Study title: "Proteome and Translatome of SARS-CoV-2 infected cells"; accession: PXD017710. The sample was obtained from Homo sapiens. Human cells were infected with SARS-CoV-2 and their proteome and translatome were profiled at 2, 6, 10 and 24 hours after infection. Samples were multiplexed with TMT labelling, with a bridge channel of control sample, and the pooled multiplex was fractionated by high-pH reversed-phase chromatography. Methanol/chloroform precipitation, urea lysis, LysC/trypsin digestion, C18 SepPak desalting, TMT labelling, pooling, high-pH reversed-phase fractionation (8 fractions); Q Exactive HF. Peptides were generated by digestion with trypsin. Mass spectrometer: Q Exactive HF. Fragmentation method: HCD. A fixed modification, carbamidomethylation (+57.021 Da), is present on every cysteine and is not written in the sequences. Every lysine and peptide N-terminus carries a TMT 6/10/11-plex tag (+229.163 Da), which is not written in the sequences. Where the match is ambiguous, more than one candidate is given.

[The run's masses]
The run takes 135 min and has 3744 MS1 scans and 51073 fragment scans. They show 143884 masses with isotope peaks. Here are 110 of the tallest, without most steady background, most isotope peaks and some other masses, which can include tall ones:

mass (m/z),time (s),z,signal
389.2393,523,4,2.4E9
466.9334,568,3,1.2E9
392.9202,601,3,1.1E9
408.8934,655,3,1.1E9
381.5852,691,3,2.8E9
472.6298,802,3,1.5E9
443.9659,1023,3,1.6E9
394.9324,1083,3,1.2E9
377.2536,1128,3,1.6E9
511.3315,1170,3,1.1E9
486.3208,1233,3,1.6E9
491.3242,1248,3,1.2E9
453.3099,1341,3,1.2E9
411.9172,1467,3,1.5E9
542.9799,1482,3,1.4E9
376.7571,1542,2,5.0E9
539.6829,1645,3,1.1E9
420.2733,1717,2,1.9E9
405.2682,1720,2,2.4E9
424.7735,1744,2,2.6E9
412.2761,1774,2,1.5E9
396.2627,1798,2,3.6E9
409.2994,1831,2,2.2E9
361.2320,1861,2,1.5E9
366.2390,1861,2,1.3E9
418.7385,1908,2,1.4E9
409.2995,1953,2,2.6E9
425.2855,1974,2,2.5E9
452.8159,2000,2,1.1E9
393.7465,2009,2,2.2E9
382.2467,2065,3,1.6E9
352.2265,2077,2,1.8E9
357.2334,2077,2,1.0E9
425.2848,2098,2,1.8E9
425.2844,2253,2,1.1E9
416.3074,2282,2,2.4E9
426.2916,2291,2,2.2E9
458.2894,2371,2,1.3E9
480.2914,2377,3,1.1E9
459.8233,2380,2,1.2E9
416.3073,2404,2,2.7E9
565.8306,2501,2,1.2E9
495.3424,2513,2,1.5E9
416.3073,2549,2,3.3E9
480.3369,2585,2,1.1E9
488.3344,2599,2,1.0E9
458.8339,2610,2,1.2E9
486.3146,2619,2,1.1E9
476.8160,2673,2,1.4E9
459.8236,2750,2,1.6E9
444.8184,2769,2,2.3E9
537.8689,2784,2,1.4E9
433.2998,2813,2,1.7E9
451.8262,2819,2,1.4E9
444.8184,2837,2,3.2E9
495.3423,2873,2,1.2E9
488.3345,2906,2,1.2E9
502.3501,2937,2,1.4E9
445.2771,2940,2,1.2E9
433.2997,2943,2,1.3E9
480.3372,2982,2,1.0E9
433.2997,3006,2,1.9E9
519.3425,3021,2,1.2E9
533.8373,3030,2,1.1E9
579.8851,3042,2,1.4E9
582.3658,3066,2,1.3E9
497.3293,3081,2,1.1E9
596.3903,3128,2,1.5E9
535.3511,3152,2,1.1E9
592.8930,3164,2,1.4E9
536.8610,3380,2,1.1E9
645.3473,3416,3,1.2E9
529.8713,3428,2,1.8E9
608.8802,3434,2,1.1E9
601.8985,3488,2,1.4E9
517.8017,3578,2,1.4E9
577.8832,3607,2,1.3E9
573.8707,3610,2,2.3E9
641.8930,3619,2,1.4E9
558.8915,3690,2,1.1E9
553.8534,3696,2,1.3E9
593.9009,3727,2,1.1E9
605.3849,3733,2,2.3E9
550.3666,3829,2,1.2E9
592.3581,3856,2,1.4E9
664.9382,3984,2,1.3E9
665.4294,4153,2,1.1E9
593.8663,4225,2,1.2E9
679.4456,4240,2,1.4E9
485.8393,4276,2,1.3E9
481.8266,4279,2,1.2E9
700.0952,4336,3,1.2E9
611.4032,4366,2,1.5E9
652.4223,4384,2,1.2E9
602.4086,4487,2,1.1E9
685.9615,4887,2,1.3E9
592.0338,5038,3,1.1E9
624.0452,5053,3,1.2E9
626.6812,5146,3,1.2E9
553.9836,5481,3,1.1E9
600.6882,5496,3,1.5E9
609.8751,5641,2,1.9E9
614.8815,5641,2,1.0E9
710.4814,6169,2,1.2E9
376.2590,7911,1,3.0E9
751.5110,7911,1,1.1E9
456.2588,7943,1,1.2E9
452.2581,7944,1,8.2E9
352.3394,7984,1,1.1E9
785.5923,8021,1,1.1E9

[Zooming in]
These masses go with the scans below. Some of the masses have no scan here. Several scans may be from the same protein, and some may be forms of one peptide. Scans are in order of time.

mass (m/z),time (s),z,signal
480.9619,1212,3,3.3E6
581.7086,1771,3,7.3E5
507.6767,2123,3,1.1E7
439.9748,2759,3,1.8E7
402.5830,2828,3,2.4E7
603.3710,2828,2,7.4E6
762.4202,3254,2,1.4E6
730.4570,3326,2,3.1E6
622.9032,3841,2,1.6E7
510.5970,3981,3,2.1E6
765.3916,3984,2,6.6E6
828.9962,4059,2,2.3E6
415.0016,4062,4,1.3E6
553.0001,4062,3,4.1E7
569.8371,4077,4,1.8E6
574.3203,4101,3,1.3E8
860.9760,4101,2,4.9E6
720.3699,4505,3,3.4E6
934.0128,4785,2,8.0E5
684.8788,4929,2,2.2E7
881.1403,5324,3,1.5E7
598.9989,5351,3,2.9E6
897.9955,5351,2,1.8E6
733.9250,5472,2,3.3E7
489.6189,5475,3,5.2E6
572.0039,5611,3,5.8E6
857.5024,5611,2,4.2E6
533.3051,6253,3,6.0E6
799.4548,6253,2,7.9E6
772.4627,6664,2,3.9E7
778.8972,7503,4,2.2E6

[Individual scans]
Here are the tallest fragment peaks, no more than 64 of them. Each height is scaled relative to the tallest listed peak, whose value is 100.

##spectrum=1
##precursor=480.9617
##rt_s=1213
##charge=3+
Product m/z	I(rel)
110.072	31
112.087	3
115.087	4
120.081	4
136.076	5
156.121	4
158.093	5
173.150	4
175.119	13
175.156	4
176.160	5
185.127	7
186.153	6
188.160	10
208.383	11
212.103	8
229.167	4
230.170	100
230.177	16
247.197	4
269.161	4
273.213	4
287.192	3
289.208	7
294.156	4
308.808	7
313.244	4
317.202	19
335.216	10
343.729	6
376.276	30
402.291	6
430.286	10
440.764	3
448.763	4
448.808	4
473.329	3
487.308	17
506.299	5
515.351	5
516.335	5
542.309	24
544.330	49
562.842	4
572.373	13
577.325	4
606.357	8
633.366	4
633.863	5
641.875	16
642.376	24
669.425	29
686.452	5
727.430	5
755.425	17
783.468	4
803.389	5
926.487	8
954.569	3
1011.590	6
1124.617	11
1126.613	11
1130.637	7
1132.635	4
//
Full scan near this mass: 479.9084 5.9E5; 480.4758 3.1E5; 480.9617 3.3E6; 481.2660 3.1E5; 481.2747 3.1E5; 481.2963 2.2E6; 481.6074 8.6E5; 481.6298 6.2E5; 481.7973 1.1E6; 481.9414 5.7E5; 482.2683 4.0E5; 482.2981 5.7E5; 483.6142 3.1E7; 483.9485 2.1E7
Peaks accounted for:
376.276,y1
686.452,y4
343.729,y4^2
954.569,y7
1011.590,y8
506.299,y8^2
562.842,y9^2
317.202,b1
430.286,b2
487.308,b3
544.330,b4
755.425,b6
515.351,y2-17
572.373,y3-17
669.425,y4-17
335.216,y4-17^2
783.468,y5-17
440.764,y6-17^2
289.208,a1
402.291,a2
516.335,a4
727.430,a6
212.103,GGP internal
112.087,R-17 immonium
230.170,tag ion
Interpretation: SIGGPNPGRK (99%)
Source protein: NHL repeat-containing protein 2 (NHLRC2, Q8NBF2)

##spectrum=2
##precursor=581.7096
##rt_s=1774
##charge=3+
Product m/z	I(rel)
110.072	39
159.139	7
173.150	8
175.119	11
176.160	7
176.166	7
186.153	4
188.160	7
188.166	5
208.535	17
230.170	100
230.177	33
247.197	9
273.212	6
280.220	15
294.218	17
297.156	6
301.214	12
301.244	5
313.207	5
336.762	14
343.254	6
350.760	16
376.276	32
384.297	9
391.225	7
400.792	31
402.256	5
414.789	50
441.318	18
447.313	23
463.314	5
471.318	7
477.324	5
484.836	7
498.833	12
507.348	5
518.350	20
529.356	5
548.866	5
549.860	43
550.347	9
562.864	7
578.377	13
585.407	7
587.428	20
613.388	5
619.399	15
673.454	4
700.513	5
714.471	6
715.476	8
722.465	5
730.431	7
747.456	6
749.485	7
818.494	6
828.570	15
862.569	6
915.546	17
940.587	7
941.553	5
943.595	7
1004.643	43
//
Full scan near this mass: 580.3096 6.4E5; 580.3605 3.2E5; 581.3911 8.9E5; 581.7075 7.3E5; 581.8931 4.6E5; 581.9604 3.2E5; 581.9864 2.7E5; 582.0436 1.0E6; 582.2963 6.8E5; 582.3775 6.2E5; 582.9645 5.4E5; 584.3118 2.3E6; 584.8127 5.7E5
Peaks accounted for:
376.276,y1
447.313,y2
518.350,y3
619.399,y4
747.456,y5
818.494,y6
915.546,y7
587.428,b1
294.218,b1^2
700.513,b2
350.760,b2^2
828.570,b3
414.789,b3^2
463.314,b4^2
498.833,b5^2
562.864,b6^2
613.388,b7^2
730.431,y5-17
297.156,QPA internal
230.170,tag ion
Interpretation: KLQPAQTAAK (99%)
Source protein: Alkaline phosphatase, placental type (ALPP, P05187) (or a close relative)

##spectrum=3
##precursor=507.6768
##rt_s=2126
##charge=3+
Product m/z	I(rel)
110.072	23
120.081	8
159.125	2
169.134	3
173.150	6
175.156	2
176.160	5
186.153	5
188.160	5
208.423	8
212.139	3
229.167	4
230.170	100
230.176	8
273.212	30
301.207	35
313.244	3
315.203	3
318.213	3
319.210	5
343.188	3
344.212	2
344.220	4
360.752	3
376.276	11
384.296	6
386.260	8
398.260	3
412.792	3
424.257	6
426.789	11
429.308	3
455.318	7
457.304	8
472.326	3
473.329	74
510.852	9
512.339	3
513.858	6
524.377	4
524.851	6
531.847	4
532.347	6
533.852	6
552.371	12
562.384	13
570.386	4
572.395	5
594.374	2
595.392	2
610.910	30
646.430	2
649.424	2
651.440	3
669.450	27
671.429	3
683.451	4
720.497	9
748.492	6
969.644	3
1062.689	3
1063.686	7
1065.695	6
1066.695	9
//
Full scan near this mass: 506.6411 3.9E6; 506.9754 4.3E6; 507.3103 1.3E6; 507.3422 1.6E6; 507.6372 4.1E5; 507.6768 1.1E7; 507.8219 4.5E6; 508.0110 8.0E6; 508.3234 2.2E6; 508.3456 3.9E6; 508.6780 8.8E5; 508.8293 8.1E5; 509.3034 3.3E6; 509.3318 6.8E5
Peaks accounted for:
376.276,y1
473.329,y2
572.395,y3
669.450,y4
513.858,y5^2
562.384,y6^2
610.910,y7^2
301.207,b1
398.260,b2
426.789,b4^2
524.851,b6^2
455.318,y2-18
651.440,y4-18
273.212,a1
552.371,PPK internal
649.424,PPKP internal
748.492,PPKPV internal
230.170,tag ion
Interpretation: APPKPVPK (99%)
Source protein: Ribosome production factor 1 (RPF1, Q9H9Y2)

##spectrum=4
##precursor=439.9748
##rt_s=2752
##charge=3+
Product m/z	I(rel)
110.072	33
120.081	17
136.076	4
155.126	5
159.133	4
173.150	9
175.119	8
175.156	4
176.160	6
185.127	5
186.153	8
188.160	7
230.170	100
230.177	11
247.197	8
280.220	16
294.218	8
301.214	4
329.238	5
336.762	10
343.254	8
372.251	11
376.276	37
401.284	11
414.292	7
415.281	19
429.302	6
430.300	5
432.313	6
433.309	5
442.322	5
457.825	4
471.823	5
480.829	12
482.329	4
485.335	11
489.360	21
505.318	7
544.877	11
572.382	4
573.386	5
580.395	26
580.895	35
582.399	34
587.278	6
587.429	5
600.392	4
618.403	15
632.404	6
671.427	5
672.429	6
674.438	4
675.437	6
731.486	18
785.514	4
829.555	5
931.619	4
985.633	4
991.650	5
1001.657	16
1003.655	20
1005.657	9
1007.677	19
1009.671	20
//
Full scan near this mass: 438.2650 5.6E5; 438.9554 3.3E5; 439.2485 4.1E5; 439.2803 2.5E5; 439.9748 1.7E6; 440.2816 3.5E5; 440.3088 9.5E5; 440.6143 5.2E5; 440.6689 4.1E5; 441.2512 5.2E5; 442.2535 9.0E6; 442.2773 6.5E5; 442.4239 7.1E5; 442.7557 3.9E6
Peaks accounted for: none made
Interpretation: no reliable match

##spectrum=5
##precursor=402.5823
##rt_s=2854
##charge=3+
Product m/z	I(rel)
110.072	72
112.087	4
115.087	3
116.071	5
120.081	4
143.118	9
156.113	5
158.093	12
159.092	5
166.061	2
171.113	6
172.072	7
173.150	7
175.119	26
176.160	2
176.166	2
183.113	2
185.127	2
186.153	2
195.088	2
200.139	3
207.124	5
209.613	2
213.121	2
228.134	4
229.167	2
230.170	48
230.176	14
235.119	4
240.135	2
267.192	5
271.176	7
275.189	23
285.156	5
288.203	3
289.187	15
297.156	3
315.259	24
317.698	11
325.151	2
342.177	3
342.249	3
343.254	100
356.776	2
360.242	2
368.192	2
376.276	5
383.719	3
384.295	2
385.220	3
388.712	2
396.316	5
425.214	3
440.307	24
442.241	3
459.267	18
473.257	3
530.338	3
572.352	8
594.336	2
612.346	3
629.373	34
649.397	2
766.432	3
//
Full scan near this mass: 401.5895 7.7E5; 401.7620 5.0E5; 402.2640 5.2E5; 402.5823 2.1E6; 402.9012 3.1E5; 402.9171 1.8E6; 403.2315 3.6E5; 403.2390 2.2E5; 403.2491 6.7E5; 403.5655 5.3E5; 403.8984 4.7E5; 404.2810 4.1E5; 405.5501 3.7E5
Peaks accounted for:
175.119,y1
288.203,y2
459.267,y4
572.352,y5
629.373,y6
766.432,y7
383.719,y7^2
343.254,b1
440.307,b2
289.187,b3^2
317.698,b4^2
158.093,y1-17
271.176,y2-17
385.220,y3-17
442.241,y4-17
612.346,y6-17
315.259,a1
143.118,GL-28 internal
171.113,GL internal
172.072,GN internal
195.088,HG internal
200.139,NL-28 internal
207.124,PH-28 internal
228.134,NL internal
235.119,PH internal
285.156,LGN internal
342.177,GLGN internal
110.072,H immonium
112.087,R-17 immonium
230.170,tag ion
Interpretation: LPHGLGNLR (99%)
Source protein: Leucine-rich repeat protein SHOC-2 (SHOC2, Q9UQ13)

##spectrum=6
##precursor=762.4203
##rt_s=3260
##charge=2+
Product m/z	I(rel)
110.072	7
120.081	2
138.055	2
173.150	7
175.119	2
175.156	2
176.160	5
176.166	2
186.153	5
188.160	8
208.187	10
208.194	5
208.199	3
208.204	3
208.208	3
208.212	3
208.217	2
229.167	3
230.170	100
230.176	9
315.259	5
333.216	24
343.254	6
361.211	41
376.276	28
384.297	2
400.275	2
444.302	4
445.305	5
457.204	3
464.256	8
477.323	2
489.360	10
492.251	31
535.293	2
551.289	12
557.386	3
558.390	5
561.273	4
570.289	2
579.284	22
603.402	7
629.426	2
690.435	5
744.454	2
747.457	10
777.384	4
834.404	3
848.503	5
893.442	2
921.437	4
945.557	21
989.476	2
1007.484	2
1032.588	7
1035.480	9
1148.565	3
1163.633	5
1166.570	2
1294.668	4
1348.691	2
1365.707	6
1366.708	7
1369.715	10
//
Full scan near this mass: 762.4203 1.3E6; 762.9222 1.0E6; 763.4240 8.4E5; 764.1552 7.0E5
Peaks accounted for:
376.276,y1
489.360,y2
603.402,y3
690.435,y4
747.457,y5
848.503,y6
945.557,y7
1032.588,y8
1163.633,y9
361.211,b1
492.251,b2
579.284,b3
777.384,b5
834.404,b6
921.437,b7
1035.480,b8
1148.565,b9
561.273,b3-18
333.216,a1
464.256,a2
551.289,a3
893.442,a7
1007.484,a8
457.204,PTGSN internal
570.289,PTGSNL internal
230.170,tag ion
Interpretation: MMSPTGSNLK (99%)
Source protein: Zinc finger FYVE domain-containing protein 16 (ZFYVE16, Q7Z3T8)

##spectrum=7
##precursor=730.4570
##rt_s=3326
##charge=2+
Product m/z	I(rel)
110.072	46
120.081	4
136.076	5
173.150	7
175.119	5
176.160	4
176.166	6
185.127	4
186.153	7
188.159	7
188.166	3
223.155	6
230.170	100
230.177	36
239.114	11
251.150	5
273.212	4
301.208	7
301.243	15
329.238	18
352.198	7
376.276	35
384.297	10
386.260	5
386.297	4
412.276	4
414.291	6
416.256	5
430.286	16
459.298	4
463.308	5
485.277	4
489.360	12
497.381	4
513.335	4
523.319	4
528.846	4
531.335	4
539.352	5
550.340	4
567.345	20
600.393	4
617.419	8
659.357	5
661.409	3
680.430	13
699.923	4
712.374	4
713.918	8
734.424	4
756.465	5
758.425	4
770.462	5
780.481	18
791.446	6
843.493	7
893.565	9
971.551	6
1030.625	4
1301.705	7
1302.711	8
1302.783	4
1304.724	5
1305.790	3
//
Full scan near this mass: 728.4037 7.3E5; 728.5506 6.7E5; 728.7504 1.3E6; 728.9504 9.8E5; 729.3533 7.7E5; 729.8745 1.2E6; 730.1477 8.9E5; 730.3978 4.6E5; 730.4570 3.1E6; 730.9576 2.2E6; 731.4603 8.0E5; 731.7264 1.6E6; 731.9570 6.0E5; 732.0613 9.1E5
Peaks accounted for:
376.276,y1
489.360,y2
617.419,y3
780.481,y4
893.565,y5
1030.625,y6
329.238,b1
430.286,b2
567.345,b3
680.430,b4
843.493,b5
971.551,b6
600.393,y3-17
412.276,b2-18
301.243,a1
539.352,a3
223.155,HL-28 internal
239.114,TH internal
251.150,HL internal
352.198,THL internal
110.072,H immonium
136.076,Y immonium
230.170,tag ion
Interpretation: VTHLYQLK (99%)
Source protein: Vacuolar protein sorting-associated protein 11 homolog (VPS11, Q9H270)

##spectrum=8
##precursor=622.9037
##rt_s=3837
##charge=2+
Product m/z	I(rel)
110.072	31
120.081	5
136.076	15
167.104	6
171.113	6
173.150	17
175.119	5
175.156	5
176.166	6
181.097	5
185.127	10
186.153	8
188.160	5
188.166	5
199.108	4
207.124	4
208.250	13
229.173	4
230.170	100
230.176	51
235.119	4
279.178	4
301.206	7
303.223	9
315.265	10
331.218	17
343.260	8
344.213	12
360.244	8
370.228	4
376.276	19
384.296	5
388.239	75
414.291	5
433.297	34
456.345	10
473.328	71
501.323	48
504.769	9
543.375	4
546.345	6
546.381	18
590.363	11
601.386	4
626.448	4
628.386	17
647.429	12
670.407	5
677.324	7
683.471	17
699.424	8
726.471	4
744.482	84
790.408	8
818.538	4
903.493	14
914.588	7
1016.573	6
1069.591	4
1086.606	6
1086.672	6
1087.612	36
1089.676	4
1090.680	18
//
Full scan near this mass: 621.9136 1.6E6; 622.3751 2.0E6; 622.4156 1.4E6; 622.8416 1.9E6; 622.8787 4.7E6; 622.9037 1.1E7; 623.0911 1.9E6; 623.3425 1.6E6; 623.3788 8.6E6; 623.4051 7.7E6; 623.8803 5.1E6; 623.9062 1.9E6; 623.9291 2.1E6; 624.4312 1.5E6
Peaks accounted for:
376.276,y1
433.297,y2
546.381,y3
647.429,y4
744.482,y5
914.588,y7
331.218,b1
388.239,b2
501.323,b3
699.424,b5
726.471,y5-18
370.228,b2-18
303.223,a1
360.244,a2
473.328,a3
171.113,GI internal
181.097,PT-18 internal
199.108,PT internal
230.170,tag ion
Interpretation: TGIPTLGK (99%)
Source protein: Bifunctional methylenetetrahydrofolate dehydrogenase/cyclohydrolase, mitochondrial (MTHFD2, P13995)

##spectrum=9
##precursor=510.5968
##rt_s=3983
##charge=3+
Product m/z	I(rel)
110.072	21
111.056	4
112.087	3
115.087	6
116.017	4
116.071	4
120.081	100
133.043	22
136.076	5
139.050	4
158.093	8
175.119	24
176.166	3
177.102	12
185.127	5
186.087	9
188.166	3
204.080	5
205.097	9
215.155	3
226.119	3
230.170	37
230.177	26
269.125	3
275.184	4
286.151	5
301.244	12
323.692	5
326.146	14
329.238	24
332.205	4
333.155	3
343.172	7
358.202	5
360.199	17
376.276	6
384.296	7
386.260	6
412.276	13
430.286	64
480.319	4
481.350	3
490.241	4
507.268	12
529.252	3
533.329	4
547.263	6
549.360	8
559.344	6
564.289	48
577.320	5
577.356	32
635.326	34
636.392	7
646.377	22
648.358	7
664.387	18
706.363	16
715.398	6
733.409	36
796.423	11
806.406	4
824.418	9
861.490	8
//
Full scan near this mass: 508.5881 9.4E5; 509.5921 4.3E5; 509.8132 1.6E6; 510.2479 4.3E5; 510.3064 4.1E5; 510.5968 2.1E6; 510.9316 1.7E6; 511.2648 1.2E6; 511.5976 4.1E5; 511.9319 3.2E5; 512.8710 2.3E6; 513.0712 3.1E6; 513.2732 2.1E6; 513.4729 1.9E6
Peaks accounted for:
175.119,y1
360.199,y3
507.268,y4
564.289,y5
635.326,y6
706.363,y7
329.238,b1
430.286,b2
577.356,b3
664.387,b4
824.418,b5
158.093,y1-17
286.151,y2-17
343.172,y3-17
490.241,y4-17
547.263,y5-17
412.276,b2-18
559.344,b3-18
646.377,b4-18
806.406,b5-18
301.244,a1
549.360,a3
636.392,a4
796.423,a5
177.102,GF-28 internal
186.087,GQ internal
205.097,GF internal
333.155,FGQ internal
112.087,R-17 immonium
120.081,F immonium
133.043,C(cam) immonium
230.170,tag ion
Interpretation: VTFSCAAGFGQR (99%)
Source protein: Dynactin subunit 1 (DCTN1, Q14203)

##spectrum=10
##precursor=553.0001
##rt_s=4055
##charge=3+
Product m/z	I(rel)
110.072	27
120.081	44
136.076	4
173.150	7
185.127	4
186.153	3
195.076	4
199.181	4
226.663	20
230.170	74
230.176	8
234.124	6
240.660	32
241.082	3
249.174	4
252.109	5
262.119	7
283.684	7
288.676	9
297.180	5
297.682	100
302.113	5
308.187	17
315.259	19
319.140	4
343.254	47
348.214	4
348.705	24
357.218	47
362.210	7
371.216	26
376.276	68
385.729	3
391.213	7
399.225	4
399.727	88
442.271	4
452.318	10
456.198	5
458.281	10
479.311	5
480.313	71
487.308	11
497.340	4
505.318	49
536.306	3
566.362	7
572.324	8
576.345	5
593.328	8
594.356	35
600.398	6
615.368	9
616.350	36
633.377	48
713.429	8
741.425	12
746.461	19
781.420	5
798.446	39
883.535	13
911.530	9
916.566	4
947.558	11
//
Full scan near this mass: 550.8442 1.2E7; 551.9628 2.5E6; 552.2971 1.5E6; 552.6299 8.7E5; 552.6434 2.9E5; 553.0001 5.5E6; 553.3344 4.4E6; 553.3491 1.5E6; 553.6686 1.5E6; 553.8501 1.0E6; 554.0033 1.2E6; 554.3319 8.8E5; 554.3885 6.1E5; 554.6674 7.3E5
Peaks accounted for:
376.276,y1
505.318,y2
633.377,y3
746.461,y4
916.566,y6
343.254,b1
480.313,b2
240.660,b2^2
594.356,b3
297.682,b3^2
741.425,b4
371.216,b4^2
798.446,b5
399.727,b5^2
911.530,b6
487.308,y2-18
615.368,y3-18
616.350,y3-17
308.187,y3-18^2
576.345,b3-18
288.676,b3-18^2
362.210,b4-18^2
781.420,b5-17
391.213,b5-17^2
315.259,a1
452.318,a2
566.362,a3
713.429,a4
883.535,a6
234.124,NF-28 internal
252.109,HN internal
262.119,NF internal
319.140,NFG internal
456.198,HNFG internal
110.072,H immonium
120.081,F immonium
230.170,tag ion
Interpretation: IHNFGLIQEK (99%)
Source protein: Very long-chain specific acyl-CoA dehydrogenase, mitochondrial (ACADVL, P49748)

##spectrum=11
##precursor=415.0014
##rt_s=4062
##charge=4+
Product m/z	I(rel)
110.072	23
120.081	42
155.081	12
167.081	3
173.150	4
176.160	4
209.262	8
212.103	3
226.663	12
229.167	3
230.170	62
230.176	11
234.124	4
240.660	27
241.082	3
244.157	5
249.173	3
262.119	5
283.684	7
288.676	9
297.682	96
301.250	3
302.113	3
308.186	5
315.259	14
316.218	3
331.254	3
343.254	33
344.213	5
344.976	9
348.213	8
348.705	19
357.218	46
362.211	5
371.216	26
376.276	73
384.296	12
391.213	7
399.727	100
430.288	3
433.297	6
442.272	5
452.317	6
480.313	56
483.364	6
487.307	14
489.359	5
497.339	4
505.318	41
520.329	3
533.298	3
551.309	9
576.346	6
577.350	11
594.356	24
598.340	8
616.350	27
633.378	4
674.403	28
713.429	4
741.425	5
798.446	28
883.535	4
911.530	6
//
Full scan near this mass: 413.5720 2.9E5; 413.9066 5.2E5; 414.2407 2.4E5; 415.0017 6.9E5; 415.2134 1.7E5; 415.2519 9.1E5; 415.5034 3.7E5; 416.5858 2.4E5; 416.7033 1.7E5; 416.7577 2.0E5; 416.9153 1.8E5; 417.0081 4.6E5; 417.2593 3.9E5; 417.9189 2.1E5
The same neutral mass as scan 10, at another charge and at about the same time. The peaks in common include that scan's b4, b4^2, b5, b5^2, b6, y1, y2 and y3.
Peaks accounted for:
376.276,y1
505.318,y2
633.378,y3
343.254,b1
480.313,b2
240.660,b2^2
594.356,b3
297.682,b3^2
741.425,b4
371.216,b4^2
798.446,b5
399.727,b5^2
911.530,b6
487.307,y2-18
244.157,y2-18^2
616.350,y3-17
308.186,y3-18^2
576.346,b3-18
288.676,b3-18^2
362.211,b4-18^2
391.213,b5-17^2
315.259,a1
452.317,a2
713.429,a4
883.535,a6
234.124,NF-28 internal
262.119,NF internal
110.072,H immonium
120.081,F immonium
230.170,tag ion
Interpretation: IHNFGLIQEK (99%)
Source protein: Very long-chain specific acyl-CoA dehydrogenase, mitochondrial (ACADVL, P49748)

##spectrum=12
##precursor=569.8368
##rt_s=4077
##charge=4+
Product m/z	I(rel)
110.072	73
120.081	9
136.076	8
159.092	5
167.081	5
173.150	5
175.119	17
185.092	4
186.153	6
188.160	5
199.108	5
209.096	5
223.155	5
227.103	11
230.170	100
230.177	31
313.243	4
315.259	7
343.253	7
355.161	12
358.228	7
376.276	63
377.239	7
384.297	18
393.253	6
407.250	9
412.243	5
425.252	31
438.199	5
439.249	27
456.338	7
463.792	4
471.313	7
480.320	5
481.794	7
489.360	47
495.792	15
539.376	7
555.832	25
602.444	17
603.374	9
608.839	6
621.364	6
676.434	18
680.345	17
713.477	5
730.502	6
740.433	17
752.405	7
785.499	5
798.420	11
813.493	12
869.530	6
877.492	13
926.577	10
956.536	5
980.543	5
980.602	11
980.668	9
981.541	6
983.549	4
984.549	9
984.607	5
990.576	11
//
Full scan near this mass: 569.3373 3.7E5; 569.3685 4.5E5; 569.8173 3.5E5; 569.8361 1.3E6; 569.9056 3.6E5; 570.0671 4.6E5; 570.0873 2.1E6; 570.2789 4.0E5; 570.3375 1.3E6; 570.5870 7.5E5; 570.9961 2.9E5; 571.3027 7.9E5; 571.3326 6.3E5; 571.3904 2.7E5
Peaks accounted for:
376.276,y1
489.360,y2
602.444,y3
730.502,y4
343.253,b1
456.338,b2
603.374,b3
740.433,b4
877.492,b5
439.249,b5^2
990.576,b6
495.792,b6^2
608.839,b8^2
713.477,y4-17
539.376,b3-64
676.434,b4-64
813.493,b5-64
926.577,b6-64
315.259,a1
355.161,PEQ internal
110.072,H immonium
230.170,tag ion
Interpretation: ILM[Oxidation]HHIPEQTTQLLK (99%)
Source protein: Vacuolar protein sorting-associated protein 11 homolog (VPS11, Q9H270)

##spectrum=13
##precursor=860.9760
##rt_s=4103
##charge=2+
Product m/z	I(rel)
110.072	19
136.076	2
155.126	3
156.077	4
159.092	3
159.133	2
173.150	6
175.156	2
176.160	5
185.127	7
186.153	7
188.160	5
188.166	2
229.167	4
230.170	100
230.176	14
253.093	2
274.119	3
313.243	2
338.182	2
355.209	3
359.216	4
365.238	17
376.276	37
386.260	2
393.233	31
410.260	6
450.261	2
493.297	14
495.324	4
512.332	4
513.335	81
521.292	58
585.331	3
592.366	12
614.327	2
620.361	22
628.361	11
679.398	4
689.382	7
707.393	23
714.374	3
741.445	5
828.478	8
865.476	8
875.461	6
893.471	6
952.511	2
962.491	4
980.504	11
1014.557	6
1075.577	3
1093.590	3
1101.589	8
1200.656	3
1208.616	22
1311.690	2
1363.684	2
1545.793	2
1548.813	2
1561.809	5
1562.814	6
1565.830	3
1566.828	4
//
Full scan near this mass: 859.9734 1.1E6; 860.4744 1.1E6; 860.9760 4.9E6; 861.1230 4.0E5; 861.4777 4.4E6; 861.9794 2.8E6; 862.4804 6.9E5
Peaks accounted for:
376.276,y1
513.335,y2
628.361,y3
741.445,y4
828.478,y5
1014.557,y6
1101.589,y7
1200.656,y8
393.233,b1
521.292,b2
620.361,b3
707.393,b4
893.471,b5
980.504,b6
1093.590,b7
1208.616,b8
495.324,y2-18
1311.690,y9-17
689.382,b4-18
875.461,b5-18
962.491,b6-18
1075.577,b7-18
365.238,a1
493.297,a2
592.366,a3
679.398,a4
865.476,a5
952.511,a6
253.093,DH internal
274.119,SW internal
110.072,H immonium
136.076,Y immonium
159.092,W immonium
230.170,tag ion
Interpretation: YQVSWSLDHK (99%)
Source protein: Translocon-associated protein subunit delta (SSR4, P51571)

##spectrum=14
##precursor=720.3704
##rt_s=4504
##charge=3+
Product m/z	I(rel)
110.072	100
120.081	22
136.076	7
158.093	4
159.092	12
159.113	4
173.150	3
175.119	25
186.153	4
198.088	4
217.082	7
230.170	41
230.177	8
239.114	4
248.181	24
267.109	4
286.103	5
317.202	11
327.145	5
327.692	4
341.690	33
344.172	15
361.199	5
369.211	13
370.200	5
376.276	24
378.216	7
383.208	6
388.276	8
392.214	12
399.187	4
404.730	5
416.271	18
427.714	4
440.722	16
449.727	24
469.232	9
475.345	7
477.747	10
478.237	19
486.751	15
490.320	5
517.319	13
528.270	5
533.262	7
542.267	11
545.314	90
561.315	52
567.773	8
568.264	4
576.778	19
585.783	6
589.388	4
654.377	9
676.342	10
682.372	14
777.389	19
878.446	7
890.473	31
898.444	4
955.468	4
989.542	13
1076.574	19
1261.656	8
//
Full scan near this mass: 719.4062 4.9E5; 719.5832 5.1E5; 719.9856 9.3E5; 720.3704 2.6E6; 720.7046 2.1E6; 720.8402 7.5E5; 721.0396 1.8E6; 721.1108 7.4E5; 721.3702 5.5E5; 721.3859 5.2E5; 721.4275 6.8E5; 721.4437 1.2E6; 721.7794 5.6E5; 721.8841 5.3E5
Peaks accounted for:
175.119,y1
361.199,y2
561.315,y4
676.342,y5
777.389,y6
890.473,y7
989.542,y8
1076.574,y9
1261.656,y11
317.202,b1
416.271,b2
545.314,b3
682.372,b4
341.690,b4^2
392.214,b5^2
898.444,b6
449.727,b6^2
955.468,b7
478.237,b7^2
542.267,b8^2
585.783,b9^2
158.093,y1-17
344.172,y2-17
383.208,b5-18^2
440.722,b6-18^2
469.232,b7-18^2
533.262,b8-18^2
576.778,b9-18^2
388.276,a2
517.319,a3
654.377,a4
217.082,TD internal
239.114,HT internal
267.109,EH internal
110.072,H immonium
159.092,W immonium
230.170,tag ion
Interpretation: SVEHTDGQSVLTDSLWR (99%)
Source protein: Sorting nexin-4 (SNX4, O95219)

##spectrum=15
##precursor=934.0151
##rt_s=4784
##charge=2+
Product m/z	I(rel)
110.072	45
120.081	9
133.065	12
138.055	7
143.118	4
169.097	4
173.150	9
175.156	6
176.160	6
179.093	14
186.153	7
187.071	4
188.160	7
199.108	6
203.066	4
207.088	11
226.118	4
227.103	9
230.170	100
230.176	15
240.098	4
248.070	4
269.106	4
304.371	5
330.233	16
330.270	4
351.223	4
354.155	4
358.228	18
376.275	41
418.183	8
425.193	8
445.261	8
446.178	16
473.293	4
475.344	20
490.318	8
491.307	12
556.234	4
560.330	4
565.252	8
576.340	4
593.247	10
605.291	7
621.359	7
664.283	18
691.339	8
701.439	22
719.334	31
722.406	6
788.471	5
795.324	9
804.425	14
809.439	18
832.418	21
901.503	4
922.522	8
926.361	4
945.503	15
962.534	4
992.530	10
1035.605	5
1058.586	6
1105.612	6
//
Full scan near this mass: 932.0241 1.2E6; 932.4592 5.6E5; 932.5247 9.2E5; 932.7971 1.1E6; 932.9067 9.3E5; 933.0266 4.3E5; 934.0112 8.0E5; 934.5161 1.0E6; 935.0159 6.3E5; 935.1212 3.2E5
Peaks accounted for:
376.275,y1
490.318,y2
621.359,y3
722.406,y4
809.439,y5
922.522,y6
1035.605,y7
358.228,b1
445.261,b2
605.291,b3
719.334,b4
832.418,b5
945.503,b6
1058.586,b7
473.293,y2-17
330.233,a1
691.339,a4
804.425,a5
230.170,tag ion
Interpretation: QSCNILISTMNK (99%)
Source protein: Dynactin subunit 1 (DCTN1, Q14203)

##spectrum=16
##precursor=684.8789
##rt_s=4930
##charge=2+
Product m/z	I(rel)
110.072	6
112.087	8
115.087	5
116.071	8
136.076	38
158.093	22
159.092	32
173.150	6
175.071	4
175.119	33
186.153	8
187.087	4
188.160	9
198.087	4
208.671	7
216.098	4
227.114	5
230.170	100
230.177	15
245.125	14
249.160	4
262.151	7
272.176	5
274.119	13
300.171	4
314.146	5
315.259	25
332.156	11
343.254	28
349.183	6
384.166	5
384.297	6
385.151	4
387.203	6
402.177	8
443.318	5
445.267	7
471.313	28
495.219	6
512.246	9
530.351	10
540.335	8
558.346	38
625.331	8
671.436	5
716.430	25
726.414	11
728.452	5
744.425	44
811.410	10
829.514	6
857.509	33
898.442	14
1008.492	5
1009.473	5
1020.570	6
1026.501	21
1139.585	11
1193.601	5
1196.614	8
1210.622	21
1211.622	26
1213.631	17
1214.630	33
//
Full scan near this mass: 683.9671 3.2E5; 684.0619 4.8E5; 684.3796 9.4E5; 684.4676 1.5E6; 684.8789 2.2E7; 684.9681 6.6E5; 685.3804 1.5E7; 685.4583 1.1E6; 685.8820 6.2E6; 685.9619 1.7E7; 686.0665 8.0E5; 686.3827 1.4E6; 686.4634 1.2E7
Peaks accounted for:
175.119,y1
262.151,y2
349.183,y3
512.246,y4
625.331,y5
811.410,y6
898.442,y7
1026.501,y8
343.254,b1
471.313,b2
558.346,b3
744.425,b4
857.509,b5
1020.570,b6
158.093,y1-17
245.125,y2-17
332.156,y3-17
495.219,y4-17
1008.492,y8-18
1009.473,y8-17
540.335,b3-18
726.414,b4-18
315.259,a1
443.318,a2
530.351,a3
716.430,a4
829.514,a5
175.071,SS internal
198.087,QS-18 internal
216.098,QS internal
272.176,WL-28 internal
274.119,SW internal
300.171,WL internal
384.166,QSW-18 internal
387.203,SWL internal
402.177,QSW internal
112.087,R-17 immonium
136.076,Y immonium
159.092,W immonium
230.170,tag ion
Interpretation: LQSWLYSSR (99%)
Source protein: NADH dehydrogenase [ubiquinone] 1 alpha subcomplex subunit 10, mitochondrial (NDUFA10, O95299)

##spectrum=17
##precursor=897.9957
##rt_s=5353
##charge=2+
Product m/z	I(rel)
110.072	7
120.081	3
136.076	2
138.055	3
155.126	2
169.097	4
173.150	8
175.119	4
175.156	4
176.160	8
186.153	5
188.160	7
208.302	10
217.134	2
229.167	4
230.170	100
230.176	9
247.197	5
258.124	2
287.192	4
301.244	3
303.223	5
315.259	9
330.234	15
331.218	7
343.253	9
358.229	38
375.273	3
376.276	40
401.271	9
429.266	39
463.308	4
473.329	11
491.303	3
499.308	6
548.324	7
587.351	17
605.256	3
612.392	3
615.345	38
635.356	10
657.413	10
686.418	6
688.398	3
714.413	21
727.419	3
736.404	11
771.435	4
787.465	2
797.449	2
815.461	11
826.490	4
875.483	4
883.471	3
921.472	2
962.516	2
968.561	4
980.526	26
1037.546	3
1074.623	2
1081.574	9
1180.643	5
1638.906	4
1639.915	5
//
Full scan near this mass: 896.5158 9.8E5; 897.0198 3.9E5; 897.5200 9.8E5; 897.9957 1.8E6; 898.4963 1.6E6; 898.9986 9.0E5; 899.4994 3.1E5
Peaks accounted for:
376.276,y1
491.303,y2
548.324,y3
635.356,y4
736.404,y5
883.471,y6
980.526,y7
1081.574,y8
1180.643,y9
358.229,b1
429.266,b2
615.345,b3
714.413,b4
815.461,b5
962.516,y7-18
797.449,b5-18
330.234,a1
401.271,a2
587.351,a3
686.418,a4
787.465,a5
258.124,AW internal
605.256,PFTSGD internal
120.081,F immonium
230.170,tag ion
Interpretation: QAWVTPFTSGDK (99%)
Source protein: Short-chain specific acyl-CoA dehydrogenase, mitochondrial (ACADS, P16219)

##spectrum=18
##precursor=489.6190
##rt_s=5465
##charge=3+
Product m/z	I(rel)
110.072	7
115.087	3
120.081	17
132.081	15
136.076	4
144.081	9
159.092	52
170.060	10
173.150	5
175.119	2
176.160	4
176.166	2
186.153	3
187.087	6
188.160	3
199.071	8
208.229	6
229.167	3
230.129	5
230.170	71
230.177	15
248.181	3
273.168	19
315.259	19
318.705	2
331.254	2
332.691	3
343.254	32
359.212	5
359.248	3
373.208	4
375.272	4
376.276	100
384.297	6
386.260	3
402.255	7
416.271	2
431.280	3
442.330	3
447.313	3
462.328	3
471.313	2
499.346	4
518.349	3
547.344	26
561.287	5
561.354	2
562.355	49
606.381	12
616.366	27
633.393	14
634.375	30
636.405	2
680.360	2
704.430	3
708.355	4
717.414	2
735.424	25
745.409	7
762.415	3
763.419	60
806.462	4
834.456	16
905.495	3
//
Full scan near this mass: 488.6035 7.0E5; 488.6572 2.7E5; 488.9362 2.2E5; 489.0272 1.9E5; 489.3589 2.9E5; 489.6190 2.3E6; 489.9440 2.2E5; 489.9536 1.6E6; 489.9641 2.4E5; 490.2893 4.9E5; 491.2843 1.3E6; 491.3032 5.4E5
Peaks accounted for:
376.276,y1
562.355,y2
633.393,y3
704.430,y4
343.254,b1
547.344,b3
634.375,b4
763.419,b5
834.456,b6
905.495,b7
359.248,y1-17
273.168,y2-17^2
616.366,b4-18
745.409,b5-18
315.259,a1
462.328,a2
606.381,a4
735.424,a5
806.462,a6
120.081,F immonium
159.092,W immonium
230.170,tag ion
Interpretation: IFGSEAAWK (99%)
Source protein: Very long-chain specific acyl-CoA dehydrogenase, mitochondrial (ACADVL, P49748)

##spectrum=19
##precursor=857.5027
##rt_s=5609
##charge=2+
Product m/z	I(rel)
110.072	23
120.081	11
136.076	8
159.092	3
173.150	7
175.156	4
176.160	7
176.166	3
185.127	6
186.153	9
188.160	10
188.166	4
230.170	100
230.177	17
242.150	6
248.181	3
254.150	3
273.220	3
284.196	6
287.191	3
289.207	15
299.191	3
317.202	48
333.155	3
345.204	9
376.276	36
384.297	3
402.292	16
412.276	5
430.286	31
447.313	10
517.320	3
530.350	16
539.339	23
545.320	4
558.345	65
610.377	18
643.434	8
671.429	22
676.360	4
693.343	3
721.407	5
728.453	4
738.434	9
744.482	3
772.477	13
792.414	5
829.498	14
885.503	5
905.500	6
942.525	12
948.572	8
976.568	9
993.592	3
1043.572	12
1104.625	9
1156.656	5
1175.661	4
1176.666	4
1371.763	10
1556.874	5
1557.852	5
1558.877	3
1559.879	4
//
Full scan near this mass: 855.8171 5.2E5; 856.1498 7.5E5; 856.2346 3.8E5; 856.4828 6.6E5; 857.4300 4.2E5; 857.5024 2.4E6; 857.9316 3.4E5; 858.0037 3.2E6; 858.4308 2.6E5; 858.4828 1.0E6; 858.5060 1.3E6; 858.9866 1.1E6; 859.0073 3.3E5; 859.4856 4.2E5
Peaks accounted for:
376.276,y1
539.339,y2
610.377,y3
738.434,y4
885.503,y5
942.525,y6
1043.572,y7
1156.656,y8
317.202,b1
430.286,b2
558.345,b3
671.429,b4
772.477,b5
829.498,b6
976.568,b7
1104.625,b8
1175.661,b9
721.407,y4-17
412.276,b2-18
289.207,a1
402.292,a2
530.350,a3
643.434,a4
744.482,a5
948.572,a7
242.150,LQ internal
333.155,GFQ internal
120.081,F immonium
136.076,Y immonium
230.170,tag ion
1176.666,b9 13C
Interpretation: SLQLTGFQAYK (99%)
Source protein: Vacuolar protein sorting-associated protein 11 homolog (VPS11, Q9H270)

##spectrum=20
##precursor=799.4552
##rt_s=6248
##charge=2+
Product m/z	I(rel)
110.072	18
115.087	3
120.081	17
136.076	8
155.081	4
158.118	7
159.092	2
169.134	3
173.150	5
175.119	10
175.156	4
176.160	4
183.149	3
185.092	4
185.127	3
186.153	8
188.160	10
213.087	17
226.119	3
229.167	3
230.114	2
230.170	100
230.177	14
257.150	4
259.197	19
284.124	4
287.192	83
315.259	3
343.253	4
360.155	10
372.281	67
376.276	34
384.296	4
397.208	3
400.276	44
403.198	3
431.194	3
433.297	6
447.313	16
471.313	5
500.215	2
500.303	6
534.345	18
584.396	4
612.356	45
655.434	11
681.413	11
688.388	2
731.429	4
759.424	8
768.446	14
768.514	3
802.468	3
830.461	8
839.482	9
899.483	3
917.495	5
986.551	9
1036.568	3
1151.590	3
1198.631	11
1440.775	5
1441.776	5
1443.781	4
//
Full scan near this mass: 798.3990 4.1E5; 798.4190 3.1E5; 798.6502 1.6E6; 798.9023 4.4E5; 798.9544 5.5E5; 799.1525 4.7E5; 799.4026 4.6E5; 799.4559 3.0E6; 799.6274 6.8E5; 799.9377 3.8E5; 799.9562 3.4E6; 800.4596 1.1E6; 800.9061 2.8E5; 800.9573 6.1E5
Peaks accounted for:
376.276,y1
447.313,y2
534.345,y3
681.413,y4
768.446,y5
839.482,y6
986.551,y7
1198.631,y9
287.192,b1
400.276,b2
612.356,b4
759.424,b5
830.461,b6
917.495,b7
1151.590,b9
899.483,b7-18
259.197,a1
372.281,a2
731.429,a5
802.468,a6
185.092,PD-28 internal
213.087,PD internal
360.155,PDF internal
431.194,PDFA internal
120.081,F immonium
230.170,tag ion
Interpretation: GLPDFASFSAK (99%)
Source protein: Peroxisomal 2,4-dienoyl-CoA reductase [(3E)-enoyl-CoA-producing] (DECR2, Q9NUI1)

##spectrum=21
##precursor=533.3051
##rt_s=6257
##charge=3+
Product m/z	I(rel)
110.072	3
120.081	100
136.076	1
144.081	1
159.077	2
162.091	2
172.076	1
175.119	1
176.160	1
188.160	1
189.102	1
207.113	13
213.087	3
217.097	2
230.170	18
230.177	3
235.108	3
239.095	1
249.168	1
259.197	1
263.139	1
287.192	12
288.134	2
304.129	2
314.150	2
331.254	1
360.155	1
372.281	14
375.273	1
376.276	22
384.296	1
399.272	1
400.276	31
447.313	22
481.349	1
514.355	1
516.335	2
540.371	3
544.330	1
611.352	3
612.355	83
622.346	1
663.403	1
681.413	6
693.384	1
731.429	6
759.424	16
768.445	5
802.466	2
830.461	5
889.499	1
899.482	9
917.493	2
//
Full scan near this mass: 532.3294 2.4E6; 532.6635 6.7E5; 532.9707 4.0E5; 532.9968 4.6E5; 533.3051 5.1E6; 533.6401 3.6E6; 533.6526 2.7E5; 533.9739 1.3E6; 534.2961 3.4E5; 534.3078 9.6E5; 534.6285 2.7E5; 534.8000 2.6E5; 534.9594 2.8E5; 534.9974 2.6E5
The same neutral mass as scan 20, in a different charge state and at about the same time. Recurring here: scan 20's b4, b5, b6, b7, y1, y2, y4 and y5.
Peaks accounted for:
376.276,y1
447.313,y2
681.413,y4
768.445,y5
287.192,b1
400.276,b2
612.355,b4
759.424,b5
830.461,b6
917.493,b7
516.335,y3-18
663.403,y4-18
899.482,b7-18
259.197,a1
372.281,a2
731.429,a5
802.466,a6
889.499,a7
159.077,AS internal
207.113,SF-28 internal
213.087,PD internal
217.097,SF-18 internal
235.108,SF internal
360.155,PDF internal
120.081,F immonium
230.170,tag ion
Interpretation: GLPDFASFSAK (99%)
Source protein: Peroxisomal 2,4-dienoyl-CoA reductase [(3E)-enoyl-CoA-producing] (DECR2, Q9NUI1)

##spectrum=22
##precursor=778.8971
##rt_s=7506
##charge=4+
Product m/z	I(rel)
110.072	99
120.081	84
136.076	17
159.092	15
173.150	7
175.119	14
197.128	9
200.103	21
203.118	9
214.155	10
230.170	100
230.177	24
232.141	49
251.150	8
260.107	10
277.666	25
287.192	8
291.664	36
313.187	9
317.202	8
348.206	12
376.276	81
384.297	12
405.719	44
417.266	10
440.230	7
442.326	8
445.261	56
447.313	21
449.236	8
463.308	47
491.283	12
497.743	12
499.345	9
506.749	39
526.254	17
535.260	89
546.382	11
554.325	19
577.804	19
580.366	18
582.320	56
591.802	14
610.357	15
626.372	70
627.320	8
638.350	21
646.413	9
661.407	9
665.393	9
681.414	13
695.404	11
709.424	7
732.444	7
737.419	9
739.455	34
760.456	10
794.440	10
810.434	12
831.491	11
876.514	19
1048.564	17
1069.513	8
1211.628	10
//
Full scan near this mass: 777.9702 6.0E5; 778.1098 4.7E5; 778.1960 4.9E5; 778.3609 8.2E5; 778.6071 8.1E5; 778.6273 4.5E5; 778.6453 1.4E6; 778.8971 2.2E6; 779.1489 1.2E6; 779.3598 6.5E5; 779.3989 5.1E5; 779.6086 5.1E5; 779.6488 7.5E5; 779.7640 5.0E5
Peaks accounted for:
376.276,y1
463.308,y2
626.372,y3
739.455,y4
876.514,y5
1048.564,y7
1211.628,y8
317.202,b1
445.261,b2
582.320,b3
291.664,b3^2
695.404,b4
348.206,b4^2
810.434,b5
405.719,b5^2
449.236,b6^2
506.749,b7^2
1069.513,b8
535.260,b8^2
591.802,b9^2
627.320,b10^2
440.230,b6-18^2
497.743,b7-18^2
526.254,b8-18^2
417.266,a2
554.325,a3
200.103,AQ internal
251.150,HL internal
260.107,MQ internal
313.187,LAQ internal
110.072,H immonium
120.081,F immonium
136.076,Y immonium
230.170,tag ion
Interpretation: SQHLDSDGLAQIFMQYGDHLYSK at M+1 (99%)
Source protein: Vacuolar protein sorting-associated protein 11 homolog (VPS11, Q9H270)

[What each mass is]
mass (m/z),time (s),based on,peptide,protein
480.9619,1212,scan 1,SIGGPNPGRK,NHLRC2
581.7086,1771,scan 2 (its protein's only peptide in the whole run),KLQPAQTAAK,ALPP (or a close relative) (rests on one peptide)
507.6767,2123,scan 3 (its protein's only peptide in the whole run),APPKPVPK,RPF1 (rests on one peptide)
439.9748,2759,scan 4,unlabelled,-
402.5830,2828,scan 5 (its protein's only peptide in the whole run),LPHGLGNLR,SHOC2 (rests on one peptide)
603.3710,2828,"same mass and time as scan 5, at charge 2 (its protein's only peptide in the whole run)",LPHGLGNLR,SHOC2 (rests on one peptide)
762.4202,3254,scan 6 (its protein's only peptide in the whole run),MMSPTGSNLK,ZFYVE16 (rests on one peptide)
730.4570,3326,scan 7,VTHLYQLK,VPS11
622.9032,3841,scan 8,TGIPTLGK,MTHFD2
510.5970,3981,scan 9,VTFSCAAGFGQR,DCTN1
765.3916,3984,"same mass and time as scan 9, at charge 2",VTFSCAAGFGQR,DCTN1
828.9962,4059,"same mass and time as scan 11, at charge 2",IHNFGLIQEK,ACADVL
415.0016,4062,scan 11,IHNFGLIQEK,ACADVL
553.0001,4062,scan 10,IHNFGLIQEK,ACADVL
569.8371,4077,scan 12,ILM[Oxidation]HHIPEQTTQLLK,VPS11
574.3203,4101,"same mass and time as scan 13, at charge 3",YQVSWSLDHK,SSR4
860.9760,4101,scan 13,YQVSWSLDHK,SSR4
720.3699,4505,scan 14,SVEHTDGQSVLTDSLWR,SNX4
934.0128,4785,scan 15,QSCNILISTMNK,DCTN1
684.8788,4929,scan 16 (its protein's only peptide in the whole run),LQSWLYSSR,NDUFA10 (rests on one peptide)
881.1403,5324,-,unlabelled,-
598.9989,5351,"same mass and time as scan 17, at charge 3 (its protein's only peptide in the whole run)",QAWVTPFTSGDK,ACADS (rests on one peptide)
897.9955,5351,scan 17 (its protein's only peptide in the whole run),QAWVTPFTSGDK,ACADS (rests on one peptide)
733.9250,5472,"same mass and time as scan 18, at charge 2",IFGSEAAWK,ACADVL
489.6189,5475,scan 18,IFGSEAAWK,ACADVL
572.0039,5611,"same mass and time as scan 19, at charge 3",SLQLTGFQAYK,VPS11
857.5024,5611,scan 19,SLQLTGFQAYK,VPS11
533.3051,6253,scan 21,GLPDFASFSAK,DECR2
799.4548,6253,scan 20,GLPDFASFSAK,DECR2
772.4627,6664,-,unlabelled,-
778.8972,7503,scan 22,SQHLDSDGLAQIFMQYGDHLYSK at M+1,VPS11

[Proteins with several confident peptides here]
- Scans 7, 12, 19 and 22: 4 peptides of Vacuolar protein sorting-associated protein 11 homolog (VPS11, Q9H270). These scans cover residues 74-84, 87-94, 379-401 and 551-565 of its 941 residues.
- Scans 9 and 15: 2 peptides of Dynactin subunit 1 (DCTN1, Q14203). These scans cover residues 891-902 and 1248-1259 of its 1278 residues.
- Scans 10, 11 and 18: 2 peptides of Very long-chain specific acyl-CoA dehydrogenase, mitochondrial (ACADVL, P49748). These scans cover residues 373-382 and 420-428 of its 655 residues.